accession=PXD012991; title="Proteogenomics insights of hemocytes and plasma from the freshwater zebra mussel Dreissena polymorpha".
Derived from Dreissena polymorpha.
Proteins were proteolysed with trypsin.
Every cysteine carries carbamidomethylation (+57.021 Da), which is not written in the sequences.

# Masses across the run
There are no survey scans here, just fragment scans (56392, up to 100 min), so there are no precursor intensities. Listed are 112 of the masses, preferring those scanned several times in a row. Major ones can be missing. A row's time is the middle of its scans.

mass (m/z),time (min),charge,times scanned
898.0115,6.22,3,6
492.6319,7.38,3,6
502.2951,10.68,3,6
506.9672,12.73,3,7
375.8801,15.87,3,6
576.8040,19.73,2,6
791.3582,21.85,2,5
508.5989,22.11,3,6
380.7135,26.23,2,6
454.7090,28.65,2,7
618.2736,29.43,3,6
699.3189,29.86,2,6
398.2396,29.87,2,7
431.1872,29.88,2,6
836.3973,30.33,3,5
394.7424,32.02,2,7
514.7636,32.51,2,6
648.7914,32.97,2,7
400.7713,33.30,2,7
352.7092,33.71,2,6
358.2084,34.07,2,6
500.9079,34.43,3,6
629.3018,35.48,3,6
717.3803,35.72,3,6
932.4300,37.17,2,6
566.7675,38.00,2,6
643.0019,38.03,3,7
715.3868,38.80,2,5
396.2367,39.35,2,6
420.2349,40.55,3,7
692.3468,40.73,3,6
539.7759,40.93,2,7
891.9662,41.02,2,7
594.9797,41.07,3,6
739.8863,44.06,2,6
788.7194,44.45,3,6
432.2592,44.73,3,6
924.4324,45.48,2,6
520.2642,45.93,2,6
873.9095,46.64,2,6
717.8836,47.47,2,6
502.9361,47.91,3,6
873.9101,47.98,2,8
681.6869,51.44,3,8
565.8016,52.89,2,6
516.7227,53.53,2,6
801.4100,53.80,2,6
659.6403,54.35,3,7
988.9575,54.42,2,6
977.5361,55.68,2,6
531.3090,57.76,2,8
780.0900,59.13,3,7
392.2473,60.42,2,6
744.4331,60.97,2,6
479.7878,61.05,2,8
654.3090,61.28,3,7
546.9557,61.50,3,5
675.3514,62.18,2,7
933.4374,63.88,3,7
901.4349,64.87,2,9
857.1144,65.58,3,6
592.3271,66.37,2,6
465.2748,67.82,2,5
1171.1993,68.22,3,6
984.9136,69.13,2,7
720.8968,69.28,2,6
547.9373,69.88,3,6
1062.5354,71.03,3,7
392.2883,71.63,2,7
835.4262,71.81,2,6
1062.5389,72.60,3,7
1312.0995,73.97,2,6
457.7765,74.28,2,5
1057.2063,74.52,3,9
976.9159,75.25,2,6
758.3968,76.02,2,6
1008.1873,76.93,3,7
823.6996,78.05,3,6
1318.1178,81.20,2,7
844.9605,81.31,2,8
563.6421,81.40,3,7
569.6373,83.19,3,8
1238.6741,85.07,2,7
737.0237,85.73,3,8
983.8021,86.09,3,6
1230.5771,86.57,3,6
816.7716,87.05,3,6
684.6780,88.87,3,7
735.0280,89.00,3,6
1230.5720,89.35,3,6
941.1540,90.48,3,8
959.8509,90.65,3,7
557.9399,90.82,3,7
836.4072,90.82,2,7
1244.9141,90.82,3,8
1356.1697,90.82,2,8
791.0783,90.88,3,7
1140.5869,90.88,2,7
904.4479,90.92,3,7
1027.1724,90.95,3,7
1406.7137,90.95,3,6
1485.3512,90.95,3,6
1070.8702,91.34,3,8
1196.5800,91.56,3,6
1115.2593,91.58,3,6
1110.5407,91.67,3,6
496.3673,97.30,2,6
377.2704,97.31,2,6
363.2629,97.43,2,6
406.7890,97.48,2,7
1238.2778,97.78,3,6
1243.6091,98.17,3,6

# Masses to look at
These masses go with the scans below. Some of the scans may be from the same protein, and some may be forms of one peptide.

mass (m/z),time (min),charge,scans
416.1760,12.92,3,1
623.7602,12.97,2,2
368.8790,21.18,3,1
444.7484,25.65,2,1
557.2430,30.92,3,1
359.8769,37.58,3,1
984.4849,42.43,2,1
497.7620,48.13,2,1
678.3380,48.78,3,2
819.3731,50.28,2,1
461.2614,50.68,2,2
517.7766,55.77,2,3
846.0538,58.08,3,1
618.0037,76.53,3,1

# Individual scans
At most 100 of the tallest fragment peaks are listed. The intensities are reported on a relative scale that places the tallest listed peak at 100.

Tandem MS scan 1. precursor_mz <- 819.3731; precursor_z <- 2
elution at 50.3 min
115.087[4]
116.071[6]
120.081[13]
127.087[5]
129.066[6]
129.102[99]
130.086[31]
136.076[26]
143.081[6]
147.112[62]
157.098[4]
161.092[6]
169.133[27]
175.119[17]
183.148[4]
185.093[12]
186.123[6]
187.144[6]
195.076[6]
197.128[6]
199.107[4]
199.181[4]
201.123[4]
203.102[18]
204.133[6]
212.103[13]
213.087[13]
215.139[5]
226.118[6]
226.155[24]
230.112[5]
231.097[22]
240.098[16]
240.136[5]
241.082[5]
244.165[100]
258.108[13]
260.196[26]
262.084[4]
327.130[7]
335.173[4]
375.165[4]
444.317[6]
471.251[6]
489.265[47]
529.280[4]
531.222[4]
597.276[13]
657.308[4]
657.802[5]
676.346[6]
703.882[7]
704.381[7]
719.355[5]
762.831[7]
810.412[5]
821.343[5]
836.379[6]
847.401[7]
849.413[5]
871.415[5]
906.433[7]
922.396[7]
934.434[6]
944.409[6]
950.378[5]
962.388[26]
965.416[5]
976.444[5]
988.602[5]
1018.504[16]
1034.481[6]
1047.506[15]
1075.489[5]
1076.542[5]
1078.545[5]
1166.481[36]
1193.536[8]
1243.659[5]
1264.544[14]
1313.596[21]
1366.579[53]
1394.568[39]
Explained peaks: 244.165 y(2) | 129.102 y(1)-H2O | 147.112 y(1) | 1366.579 a(12) | 1394.568 b(12) | 1166.481 b(10) | 130.086 y(1)-NH3 | 962.388 b(8) | 226.155 y(2)-H2O | 120.081 imm F | 597.276 y(10)^2+ | 1193.536 y(10) | 762.831 y(13)^2+ | 197.128 b(2)-H2O | 187.144 a(2) | 676.346 y(6) | 215.139 b(2) | 529.280 y(5)
Match: ITDDDRMDFGPMPK, probable, 90%
Source protein: DUF4773 domain-containing protein (DPMN_181113, A0A9D4DBQ6)

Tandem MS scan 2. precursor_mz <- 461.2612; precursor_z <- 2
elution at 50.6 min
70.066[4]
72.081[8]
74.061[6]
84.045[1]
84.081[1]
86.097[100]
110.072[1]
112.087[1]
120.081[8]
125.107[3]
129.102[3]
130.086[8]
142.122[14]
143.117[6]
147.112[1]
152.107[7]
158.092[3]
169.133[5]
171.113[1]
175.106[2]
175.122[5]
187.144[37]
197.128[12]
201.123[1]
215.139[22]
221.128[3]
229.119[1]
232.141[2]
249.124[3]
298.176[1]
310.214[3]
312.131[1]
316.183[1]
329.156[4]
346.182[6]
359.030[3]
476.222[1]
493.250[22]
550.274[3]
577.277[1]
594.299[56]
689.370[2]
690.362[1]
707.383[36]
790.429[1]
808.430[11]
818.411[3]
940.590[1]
Explained peaks: 86.097 imm L/I | 594.299 y(5) | 187.144 a(2) | 707.383 y(6) | 215.139 b(2) | 493.250 y(4) | 197.128 b(2)-H2O | 808.430 y(7) | 120.081 imm F | 346.182 y(3) | 74.061 imm T | 175.122 y(1) | 329.156 y(3)-NH3 | 158.092 y(1)-NH3 | 310.214 b(3)-H2O | 249.124 int(TF) | 221.128 int(TF-CO) | 232.141 y(2) | 689.370 y(6)-H2O | 112.087 imm R-NH3 | 476.222 y(4)-NH3 | 577.277 y(5)-NH3 | 690.362 y(6)-NH3
Match: LTITFNGR, confident, 99%
Source protein: DUF4773 domain-containing protein (DPMN_181113, A0A9D4DBQ6)

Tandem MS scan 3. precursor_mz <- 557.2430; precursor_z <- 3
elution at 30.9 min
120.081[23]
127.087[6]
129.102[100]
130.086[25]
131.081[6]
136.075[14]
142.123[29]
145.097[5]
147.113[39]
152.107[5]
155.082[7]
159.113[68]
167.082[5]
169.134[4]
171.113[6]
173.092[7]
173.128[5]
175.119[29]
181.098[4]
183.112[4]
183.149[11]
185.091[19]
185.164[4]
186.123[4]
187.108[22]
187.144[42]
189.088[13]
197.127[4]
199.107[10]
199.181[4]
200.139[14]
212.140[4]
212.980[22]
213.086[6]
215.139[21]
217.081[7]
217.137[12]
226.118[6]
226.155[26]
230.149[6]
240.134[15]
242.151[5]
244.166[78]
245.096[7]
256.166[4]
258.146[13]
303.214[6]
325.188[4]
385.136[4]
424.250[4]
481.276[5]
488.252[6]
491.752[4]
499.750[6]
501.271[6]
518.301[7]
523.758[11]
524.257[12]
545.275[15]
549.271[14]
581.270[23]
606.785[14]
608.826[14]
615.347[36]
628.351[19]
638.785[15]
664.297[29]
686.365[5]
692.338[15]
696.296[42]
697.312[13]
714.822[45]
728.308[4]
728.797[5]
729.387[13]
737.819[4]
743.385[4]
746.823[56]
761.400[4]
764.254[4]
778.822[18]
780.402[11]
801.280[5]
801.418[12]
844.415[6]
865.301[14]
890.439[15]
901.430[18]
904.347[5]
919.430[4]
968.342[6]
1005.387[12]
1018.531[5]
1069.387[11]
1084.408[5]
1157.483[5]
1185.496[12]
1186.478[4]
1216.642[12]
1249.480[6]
Relative to scan 1, this peptide measures about 31.98 Da heavier. The peaks in common include scan 1's b(2), y(1) and y(2). Shifted by that mass, divided by the ion's charge: scan 1's y(13)^2+ to 778.822.
Explained peaks: 129.102 y(1)-H2O | 244.166 y(2) | 746.823 y(13)-CH4SO^2+ | 187.144 a(2) | 147.113 y(1) | 226.155 y(2)-H2O | 130.086 y(1)-NH3 | 120.081 imm F | 215.139 b(2) | 778.822 y(13)^2+ | 692.338 y(6) | 545.275 y(5) | 488.252 y(4) | 481.276 y(5)-CH4SO | 197.127 b(2)-H2O
Match: ITDDDRM[+15.9949]DFGPM[+15.9949]PK, confident, 99%
Source protein: DUF4773 domain-containing protein (DPMN_181113, A0A9D4DBQ6)

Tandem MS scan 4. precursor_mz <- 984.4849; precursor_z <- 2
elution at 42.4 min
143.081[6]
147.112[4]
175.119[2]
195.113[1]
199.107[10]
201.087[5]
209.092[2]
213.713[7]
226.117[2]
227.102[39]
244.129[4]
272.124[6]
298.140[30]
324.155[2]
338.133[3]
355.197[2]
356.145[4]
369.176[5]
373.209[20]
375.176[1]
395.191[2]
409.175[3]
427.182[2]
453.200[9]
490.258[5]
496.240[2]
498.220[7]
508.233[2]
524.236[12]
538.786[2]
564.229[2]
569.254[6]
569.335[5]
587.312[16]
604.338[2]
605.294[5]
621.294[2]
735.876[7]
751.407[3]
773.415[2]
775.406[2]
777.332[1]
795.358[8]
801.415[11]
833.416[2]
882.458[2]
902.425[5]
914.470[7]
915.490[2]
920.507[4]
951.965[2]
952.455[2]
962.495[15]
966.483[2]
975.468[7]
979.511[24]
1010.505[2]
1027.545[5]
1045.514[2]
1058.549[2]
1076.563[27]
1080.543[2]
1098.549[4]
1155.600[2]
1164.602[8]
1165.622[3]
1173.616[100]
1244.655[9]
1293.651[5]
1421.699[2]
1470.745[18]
Explained peaks: 1173.616 y(11) | 227.102 int(EP) | 298.140 int(AEP) | 1076.563 y(10) | 979.511 y(9) | 373.209 y(3) | 1470.745 y(14) | 587.312 y(11)^2+ | 524.236 int(PEPEA) | 199.107 int(EP-CO) | 1244.655 y(12) | 453.200 int(EPEP) | 795.358 b(8) | 498.220 b(5) | 735.876 y(14)^2+ | 143.081 b(2) | 272.124 b(3) | 369.176 b(4) | 605.294 int(PPPPSE) | 569.335 y(5) | 490.258 y(9)^2+ | 201.087 int(AE) | 244.129 a(3) | 147.112 y(1) | 356.145 int(EPE) | 338.133 int(EPE-H2O) | 209.092 int(EP-H2O) | 538.786 y(10)^2+ | 395.191 int(PEAP) | 882.458 y(8) | 1155.600 y(11)-H2O | 324.155 int(PEP) | 1058.549 y(10)-H2O | 427.182 int(AEPE) | 355.197 y(3)-H2O | 195.113 int(PP)
Match: AAEPEPEAPPPPSEPVPEK, confident, 99%
Source protein: Tr-type G domain-containing protein (DPMN_181602, A0A9D4DE13)

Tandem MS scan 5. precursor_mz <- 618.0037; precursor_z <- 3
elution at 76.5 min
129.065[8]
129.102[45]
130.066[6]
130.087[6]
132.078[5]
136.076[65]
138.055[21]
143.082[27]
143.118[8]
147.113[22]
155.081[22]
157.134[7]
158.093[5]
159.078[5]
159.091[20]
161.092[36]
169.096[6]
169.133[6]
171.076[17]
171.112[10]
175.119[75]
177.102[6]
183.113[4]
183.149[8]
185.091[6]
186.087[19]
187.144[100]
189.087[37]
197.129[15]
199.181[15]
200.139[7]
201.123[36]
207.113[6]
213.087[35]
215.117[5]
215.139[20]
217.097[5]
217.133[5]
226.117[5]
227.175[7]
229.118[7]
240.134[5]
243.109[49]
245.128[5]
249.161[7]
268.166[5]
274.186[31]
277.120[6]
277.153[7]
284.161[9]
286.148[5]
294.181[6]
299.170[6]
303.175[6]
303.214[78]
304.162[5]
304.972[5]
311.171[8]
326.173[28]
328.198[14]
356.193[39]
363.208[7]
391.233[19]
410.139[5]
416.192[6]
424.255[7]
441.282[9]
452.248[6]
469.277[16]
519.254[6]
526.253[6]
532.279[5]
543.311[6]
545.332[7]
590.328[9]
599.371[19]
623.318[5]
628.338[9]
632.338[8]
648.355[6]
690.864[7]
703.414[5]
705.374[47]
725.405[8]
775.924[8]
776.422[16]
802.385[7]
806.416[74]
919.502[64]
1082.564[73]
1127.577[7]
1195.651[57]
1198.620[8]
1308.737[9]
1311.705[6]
Explained peaks: 187.144 int(TI-CO) | 303.214 y(2) | 175.119 y(1) | 806.416 y(7) | 1082.564 y(9) | 136.076 imm Y | 919.502 y(8) | 1195.651 y(10) | 243.109 int(GGQ) | 705.374 y(6) | 356.193 int(IGGQ) | 189.087 b(2) | 161.092 a(2) | 215.139 int(TI) | 186.087 int(GQ) | 171.076 b(2)-H2O | 197.129 int(TI-H2O) | 199.181 int(IL-CO) | 171.112 int(IG) | 1308.737 y(11) | 284.161 b(3)-H2O | 775.924 y(14)^2+ | 143.118 int(IG-CO) | 277.153 int(LY) | 227.175 int(IL) | 249.161 int(LY-CO) | 299.170 int(GQI) | 648.355 y(5) | 158.093 y(1)-NH3 | 159.078 int(TG)
Match: STIGGQILYLTGMVDKR, confident, 99%
Source protein: Tr-type G domain-containing protein (DPMN_181602, A0A9D4DE13)

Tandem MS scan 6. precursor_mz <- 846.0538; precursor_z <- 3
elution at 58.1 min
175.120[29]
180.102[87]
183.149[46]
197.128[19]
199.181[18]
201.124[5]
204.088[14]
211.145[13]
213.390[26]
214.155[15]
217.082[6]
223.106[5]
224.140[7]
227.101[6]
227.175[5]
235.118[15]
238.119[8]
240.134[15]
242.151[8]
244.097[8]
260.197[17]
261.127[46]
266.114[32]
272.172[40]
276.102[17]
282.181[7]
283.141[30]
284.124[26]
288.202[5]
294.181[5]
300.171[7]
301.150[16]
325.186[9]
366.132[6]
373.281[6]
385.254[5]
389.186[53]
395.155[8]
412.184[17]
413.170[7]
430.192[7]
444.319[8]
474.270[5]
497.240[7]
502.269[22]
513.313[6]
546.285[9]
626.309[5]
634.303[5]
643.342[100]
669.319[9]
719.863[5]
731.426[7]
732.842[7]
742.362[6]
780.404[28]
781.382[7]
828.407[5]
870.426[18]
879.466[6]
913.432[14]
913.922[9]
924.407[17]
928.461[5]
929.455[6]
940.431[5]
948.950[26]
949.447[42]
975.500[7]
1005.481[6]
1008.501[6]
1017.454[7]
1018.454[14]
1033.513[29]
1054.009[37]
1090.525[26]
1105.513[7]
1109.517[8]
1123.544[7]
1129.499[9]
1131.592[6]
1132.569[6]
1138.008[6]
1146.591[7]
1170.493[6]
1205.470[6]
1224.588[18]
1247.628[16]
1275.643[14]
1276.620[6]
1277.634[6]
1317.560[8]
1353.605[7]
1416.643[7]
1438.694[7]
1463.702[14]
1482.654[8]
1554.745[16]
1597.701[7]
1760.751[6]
Explained peaks: 643.342 y(6) | 389.186 b(3) | 261.127 b(2) | 266.114 int(PGE-H2O) | 780.404 y(7) | 284.124 int(PGE) | 502.269 b(4) | 197.128 b(2)-CH4SO | 1224.588 y(11) | 924.407 y(16)^2+ | 325.186 b(3)-CH4SO | 546.285 y(5) | 1129.499 y(19)-NH3^2+ | 1482.654 y(13) | 1597.701 y(14) | 1105.513 y(10)-H2O | 1123.544 y(10) | 1353.605 y(12) | 497.240 int(PGENV) | 1017.454 y(17)^2+ | 732.842 y(13)-H2O^2+ | 1138.008 y(19)^2+ | 1008.501 y(9) | 1760.751 y(15) | 879.466 y(8) | 366.132 int(SYD) | 626.309 y(6)-NH3
Match: IM[+15.9949]QLWSYDEETDEVHPGENVK at M+1, confident, 99%
Source protein: Tr-type G domain-containing protein (DPMN_181602, A0A9D4DE13)

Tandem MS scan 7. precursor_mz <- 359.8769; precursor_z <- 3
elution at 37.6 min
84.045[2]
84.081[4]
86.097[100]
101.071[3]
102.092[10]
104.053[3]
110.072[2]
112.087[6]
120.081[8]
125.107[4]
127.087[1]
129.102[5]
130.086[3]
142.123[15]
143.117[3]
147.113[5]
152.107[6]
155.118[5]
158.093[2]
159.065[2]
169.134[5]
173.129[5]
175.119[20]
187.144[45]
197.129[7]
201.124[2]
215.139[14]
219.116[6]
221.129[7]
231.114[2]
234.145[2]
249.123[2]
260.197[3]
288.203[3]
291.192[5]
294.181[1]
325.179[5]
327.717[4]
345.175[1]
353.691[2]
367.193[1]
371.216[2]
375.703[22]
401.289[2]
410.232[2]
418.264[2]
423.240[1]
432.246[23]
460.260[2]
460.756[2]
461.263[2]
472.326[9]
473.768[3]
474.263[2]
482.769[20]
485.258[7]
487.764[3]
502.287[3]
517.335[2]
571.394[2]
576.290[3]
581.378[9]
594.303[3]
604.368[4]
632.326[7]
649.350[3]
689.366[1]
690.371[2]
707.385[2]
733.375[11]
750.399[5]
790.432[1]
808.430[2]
Relative to scan 2, this peptide measures about 156.10 Da heavier. Shared peaks include that scan's b(2) and y(1). Shifted by that mass: that scan's y(3) to 502.287 (y(4) here), y(4) to 649.350 (y(5) here), y(5) to 750.399 (y(6) here).
Explained peaks: 86.097 imm L/I | 187.144 a(2) | 432.246 y(7)^2+ | 375.703 y(6)^2+ | 482.769 y(8)^2+ | 175.119 y(1) | 215.139 b(2) | 733.375 y(6)-NH3 | 120.081 imm F | 485.258 y(4)-NH3 | 632.326 y(5)-NH3 | 221.129 int(TF-CO) | 197.129 b(2)-H2O | 112.087 imm R-NH3 | 750.399 y(6) | 325.179 y(5)^2+ | 502.287 y(4) | 473.768 y(8)-H2O^2+ | 649.350 y(5) | 371.216 y(3)-NH3 | 158.093 y(1)-NH3 | 231.114 int(TF-H2O) | 249.123 int(TF) | 423.240 y(7)-H2O^2+ | 367.193 y(6)-NH3^2+
Match: LTITFNGRR, confident, 99%
Source protein: DUF4773 domain-containing protein (DPMN_181113, A0A9D4DBQ6)

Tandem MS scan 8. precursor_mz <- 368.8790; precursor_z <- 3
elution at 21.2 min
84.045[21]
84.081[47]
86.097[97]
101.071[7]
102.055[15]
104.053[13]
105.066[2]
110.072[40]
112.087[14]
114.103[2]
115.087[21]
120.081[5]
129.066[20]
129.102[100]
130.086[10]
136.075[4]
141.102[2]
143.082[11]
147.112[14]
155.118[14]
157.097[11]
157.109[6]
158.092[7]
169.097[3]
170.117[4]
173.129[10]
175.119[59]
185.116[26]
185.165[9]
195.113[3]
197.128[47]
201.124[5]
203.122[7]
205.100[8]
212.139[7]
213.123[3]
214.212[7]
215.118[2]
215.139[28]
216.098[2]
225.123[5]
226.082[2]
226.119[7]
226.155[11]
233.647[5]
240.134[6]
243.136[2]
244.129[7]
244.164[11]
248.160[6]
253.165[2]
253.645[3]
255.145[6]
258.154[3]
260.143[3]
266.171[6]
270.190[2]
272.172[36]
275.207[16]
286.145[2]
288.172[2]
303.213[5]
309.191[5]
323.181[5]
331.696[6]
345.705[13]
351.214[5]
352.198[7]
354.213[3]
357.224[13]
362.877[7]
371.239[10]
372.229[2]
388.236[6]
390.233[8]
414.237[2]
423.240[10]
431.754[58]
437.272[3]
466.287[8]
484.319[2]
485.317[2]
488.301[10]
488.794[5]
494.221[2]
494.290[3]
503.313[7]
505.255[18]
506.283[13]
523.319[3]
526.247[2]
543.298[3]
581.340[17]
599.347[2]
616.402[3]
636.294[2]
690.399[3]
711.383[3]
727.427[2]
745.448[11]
Explained peaks: 86.097 imm L/I | 175.119 y(1) | 431.754 y(7)^2+ | 110.072 imm H | 272.172 y(2) | 215.139 a(2) | 185.116 y(3)^2+ | 84.045 imm E-H2O | 581.340 b(5)-H2O | 102.055 a(1) | 112.087 imm R-NH3 | 506.283 y(4) | 357.224 int(SLR) | 173.129 int(IS-CO) | 423.240 y(7)-NH3^2+ | 488.301 y(8)^2+ | 362.877 precursor-H2O^3+ | 352.198 y(3)-NH3 | 158.092 y(1)-NH3 | 255.145 y(2)-NH3 | 157.109 y(1)-H2O | 331.696 y(5)^2+ | 388.236 y(6)^2+ | 323.181 y(5)-NH3^2+ | 201.124 int(IS) | 351.214 y(3)-H2O | 225.123 b(2)-H2O | 253.645 y(4)^2+ | 195.113 int(PP) | 288.172 y(7)^3+ | 243.136 b(2) | 599.347 b(5)
Match: EISLRHPPR, confident, 99%
Source protein: DUF4773 domain-containing protein (DPMN_181113, A0A9D4DBQ6)

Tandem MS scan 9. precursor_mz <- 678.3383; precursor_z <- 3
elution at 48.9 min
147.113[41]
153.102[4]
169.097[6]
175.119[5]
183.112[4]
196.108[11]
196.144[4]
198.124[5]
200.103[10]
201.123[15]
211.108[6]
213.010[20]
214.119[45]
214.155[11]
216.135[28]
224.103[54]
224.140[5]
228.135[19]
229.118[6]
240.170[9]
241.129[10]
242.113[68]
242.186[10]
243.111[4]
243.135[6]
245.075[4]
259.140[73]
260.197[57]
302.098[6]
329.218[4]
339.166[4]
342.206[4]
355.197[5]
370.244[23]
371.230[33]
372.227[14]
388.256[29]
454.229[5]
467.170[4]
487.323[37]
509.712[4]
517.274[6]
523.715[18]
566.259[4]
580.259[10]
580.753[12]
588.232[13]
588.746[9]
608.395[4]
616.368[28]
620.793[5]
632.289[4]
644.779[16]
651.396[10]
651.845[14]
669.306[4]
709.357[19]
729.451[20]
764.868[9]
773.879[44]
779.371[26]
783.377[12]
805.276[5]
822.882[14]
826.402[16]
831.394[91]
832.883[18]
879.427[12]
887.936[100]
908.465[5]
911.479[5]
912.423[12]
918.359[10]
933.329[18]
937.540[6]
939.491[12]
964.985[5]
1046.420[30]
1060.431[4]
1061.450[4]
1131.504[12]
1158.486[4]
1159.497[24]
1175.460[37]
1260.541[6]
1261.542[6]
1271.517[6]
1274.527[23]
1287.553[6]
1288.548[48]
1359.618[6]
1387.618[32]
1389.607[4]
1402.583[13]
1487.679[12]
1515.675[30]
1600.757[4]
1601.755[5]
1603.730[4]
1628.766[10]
Explained peaks: no assignments
Match: no reliable match

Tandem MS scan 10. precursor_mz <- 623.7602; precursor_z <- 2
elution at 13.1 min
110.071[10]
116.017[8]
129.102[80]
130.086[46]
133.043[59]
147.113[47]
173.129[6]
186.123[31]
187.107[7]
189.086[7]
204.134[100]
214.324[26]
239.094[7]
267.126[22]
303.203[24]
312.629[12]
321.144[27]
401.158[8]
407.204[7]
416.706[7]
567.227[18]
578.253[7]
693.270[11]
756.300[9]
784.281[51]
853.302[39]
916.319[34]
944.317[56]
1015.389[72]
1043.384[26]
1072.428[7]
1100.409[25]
Explained peaks: 204.134 y(2) | 129.102 y(1)-H2O | 1015.389 a(8) | 133.043 imm C(cam) | 944.317 b(7) | 784.281 b(6) | 147.113 y(1) | 130.086 y(1)-NH3 | 916.319 a(7) | 186.123 y(2)-H2O | 1043.384 b(8) | 1100.409 b(9) | 303.203 y(3) | 567.227 b(4) | 312.629 b(5)^2+ | 407.204 b(3) | 187.107 y(2)-NH3
Match: RYSCGCCVGK, confident, 99%
Source protein: DUF4773 domain-containing protein (DPMN_181113, A0A9D4DBQ6)

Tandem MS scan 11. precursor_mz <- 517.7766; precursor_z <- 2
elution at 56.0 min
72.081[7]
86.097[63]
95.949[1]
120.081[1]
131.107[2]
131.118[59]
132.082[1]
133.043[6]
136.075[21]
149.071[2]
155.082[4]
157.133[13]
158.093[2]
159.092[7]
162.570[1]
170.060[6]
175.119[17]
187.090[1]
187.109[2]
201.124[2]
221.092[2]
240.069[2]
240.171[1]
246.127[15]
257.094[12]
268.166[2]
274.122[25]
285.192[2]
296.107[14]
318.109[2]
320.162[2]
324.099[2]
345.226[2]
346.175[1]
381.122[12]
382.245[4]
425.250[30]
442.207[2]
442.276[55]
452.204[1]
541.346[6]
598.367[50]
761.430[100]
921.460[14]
Explained peaks: 761.430 y(7) | 86.097 imm L/I | 442.276 y(4) | 598.367 y(6) | 425.250 y(4)-NH3 | 274.122 b(2) | 136.075 imm Y | 175.119 y(1) | 246.127 a(2) | 296.107 int(CY-CO) | 921.460 y(8) | 381.122 int(CYG) | 72.081 imm V | 541.346 y(5) | 133.043 imm C(cam) | 155.082 int(PG) | 268.166 int(PGL) | 324.099 int(CY) | 221.092 int(YG) | 158.093 y(1)-NH3 | 345.226 y(3) | 320.162 int(YGV)
Match: LCYGVPGLR, confident, 99%
Source protein: DUF4773 domain-containing protein (DPMN_181113, A0A9D4DBQ6)

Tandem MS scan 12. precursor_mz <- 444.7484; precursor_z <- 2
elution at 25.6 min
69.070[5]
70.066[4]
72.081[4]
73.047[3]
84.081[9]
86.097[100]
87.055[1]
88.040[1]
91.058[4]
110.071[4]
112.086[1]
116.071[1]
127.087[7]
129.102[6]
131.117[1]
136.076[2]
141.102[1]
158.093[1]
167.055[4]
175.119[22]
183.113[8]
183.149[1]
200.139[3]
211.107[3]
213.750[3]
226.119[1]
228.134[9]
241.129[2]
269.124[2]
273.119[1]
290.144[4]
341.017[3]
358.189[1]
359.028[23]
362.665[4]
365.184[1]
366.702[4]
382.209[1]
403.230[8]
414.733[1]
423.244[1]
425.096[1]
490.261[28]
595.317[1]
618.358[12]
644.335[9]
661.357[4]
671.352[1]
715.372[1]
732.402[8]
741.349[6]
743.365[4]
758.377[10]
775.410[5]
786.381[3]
Explained peaks: 86.097 imm L/I | 175.119 y(1) | 758.377 y(6)-NH3 | 183.113 b(2)-H2O | 403.230 y(3) | 775.410 y(6) | 290.144 y(2) | 88.040 imm D | 273.119 y(2)-NH3 | 158.093 y(1)-NH3 | 671.352 y(5)-NH3 | 112.086 imm R-NH3
Match: ISERLDR, possible, 60%

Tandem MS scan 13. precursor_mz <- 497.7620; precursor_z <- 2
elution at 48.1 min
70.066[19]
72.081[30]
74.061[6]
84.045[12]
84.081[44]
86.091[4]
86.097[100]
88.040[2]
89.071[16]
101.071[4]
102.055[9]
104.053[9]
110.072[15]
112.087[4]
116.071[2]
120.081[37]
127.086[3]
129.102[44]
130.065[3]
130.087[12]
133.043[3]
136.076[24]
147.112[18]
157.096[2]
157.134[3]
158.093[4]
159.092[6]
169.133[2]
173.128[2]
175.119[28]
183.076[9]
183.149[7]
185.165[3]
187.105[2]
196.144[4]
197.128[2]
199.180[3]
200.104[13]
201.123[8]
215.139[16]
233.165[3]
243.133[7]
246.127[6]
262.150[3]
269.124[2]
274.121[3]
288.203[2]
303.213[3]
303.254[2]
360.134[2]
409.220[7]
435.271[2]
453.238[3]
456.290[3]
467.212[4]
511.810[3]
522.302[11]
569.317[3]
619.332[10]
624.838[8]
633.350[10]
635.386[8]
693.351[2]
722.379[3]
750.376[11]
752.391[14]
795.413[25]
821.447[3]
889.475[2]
Explained peaks: 86.097 imm L/I | 120.081 imm F | 175.119 y(1) | 795.413 y(6) | 200.104 b(2) | 84.045 imm Q-NH3 | 522.302 y(4) | 183.076 b(2)-NH3 | 635.386 y(5) | 409.220 y(3) | 112.087 imm R-NH3 | 158.093 y(1)-NH3 | 101.071 imm Q | 133.043 imm C(cam) | 453.238 y(7)-H2O^2+ | 262.150 y(2) | 360.134 b(3)
Match: AQCILFSR, confident, 99%
Source protein: J domain-containing protein (DPMN_061589, A0A9D4C7B0)

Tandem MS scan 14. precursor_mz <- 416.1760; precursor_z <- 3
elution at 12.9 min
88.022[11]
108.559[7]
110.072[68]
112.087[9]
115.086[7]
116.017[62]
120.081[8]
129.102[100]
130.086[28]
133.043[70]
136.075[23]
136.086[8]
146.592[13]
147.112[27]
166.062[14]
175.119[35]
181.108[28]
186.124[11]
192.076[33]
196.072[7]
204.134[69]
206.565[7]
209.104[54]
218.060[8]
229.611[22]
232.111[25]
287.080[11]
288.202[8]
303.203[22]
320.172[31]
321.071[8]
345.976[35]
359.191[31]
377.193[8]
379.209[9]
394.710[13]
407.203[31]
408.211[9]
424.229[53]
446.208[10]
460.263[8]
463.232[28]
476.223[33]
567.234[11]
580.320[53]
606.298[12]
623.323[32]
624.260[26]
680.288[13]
Same neutral mass as scan 10, at another charge and at about the same time. Recurring here: scan 10's b(3), b(4), y(1), y(2) and y(3).
Explained peaks: 129.102 y(1)-H2O | 133.043 imm C(cam) | 204.134 y(2) | 407.203 b(3) | 320.172 b(2) | 463.232 y(4) | 130.086 y(1)-NH3 | 147.112 y(1) | 624.260 b(5) | 136.075 imm Y | 303.203 y(3) | 680.288 y(6) | 186.124 y(2)-H2O | 567.234 b(4) | 446.208 y(4)-NH3 | 112.087 imm R-NH3 | 379.209 a(3)
Match: RYSCGCCVGK, confident, 99%
Source protein: DUF4773 domain-containing protein (DPMN_181113, A0A9D4DBQ6)

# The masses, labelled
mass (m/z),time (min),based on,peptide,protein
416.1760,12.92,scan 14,RYSCGCCVGK,DUF4773 domain-containing protein (A0A9D4DBQ6)
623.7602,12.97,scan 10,RYSCGCCVGK,DUF4773 domain-containing protein (A0A9D4DBQ6)
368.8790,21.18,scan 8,EISLRHPPR,DUF4773 domain-containing protein (A0A9D4DBQ6)
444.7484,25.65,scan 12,ISERLDR (uncertain),-
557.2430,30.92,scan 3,ITDDDRM[+15.9949]DFGPM[+15.9949]PK,DUF4773 domain-containing protein (A0A9D4DBQ6)
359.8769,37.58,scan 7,LTITFNGRR,DUF4773 domain-containing protein (A0A9D4DBQ6)
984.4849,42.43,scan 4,AAEPEPEAPPPPSEPVPEK,Tr-type G domain-containing protein (A0A9D4DE13)
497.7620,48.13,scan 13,AQCILFSR,J domain-containing protein (A0A9D4C7B0)
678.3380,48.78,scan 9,no label,-
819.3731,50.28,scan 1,ITDDDRMDFGPMPK,DUF4773 domain-containing protein (A0A9D4DBQ6)
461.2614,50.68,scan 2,LTITFNGR,DUF4773 domain-containing protein (A0A9D4DBQ6)
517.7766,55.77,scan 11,LCYGVPGLR,DUF4773 domain-containing protein (A0A9D4DBQ6)
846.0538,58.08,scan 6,IM[+15.9949]QLWSYDEETDEVHPGENVK at M+1,Tr-type G domain-containing protein (A0A9D4DE13)
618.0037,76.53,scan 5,STIGGQILYLTGMVDKR,Tr-type G domain-containing protein (A0A9D4DE13)

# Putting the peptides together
- Scans 1, 2, 3, 7, 8, 10, 11 and 14: 6 peptides of DUF4773 domain-containing protein (DPMN_181113, A0A9D4DBQ6). These scans cover residues 103-112, 144-152, 157-174 and 230-243 of its 311 residues.
- Scans 4, 5 and 6: 3 peptides of Tr-type G domain-containing protein (DPMN_181602, A0A9D4DE13). These scans cover residues 60-78, 148-164 and 405-425 of its 580 residues.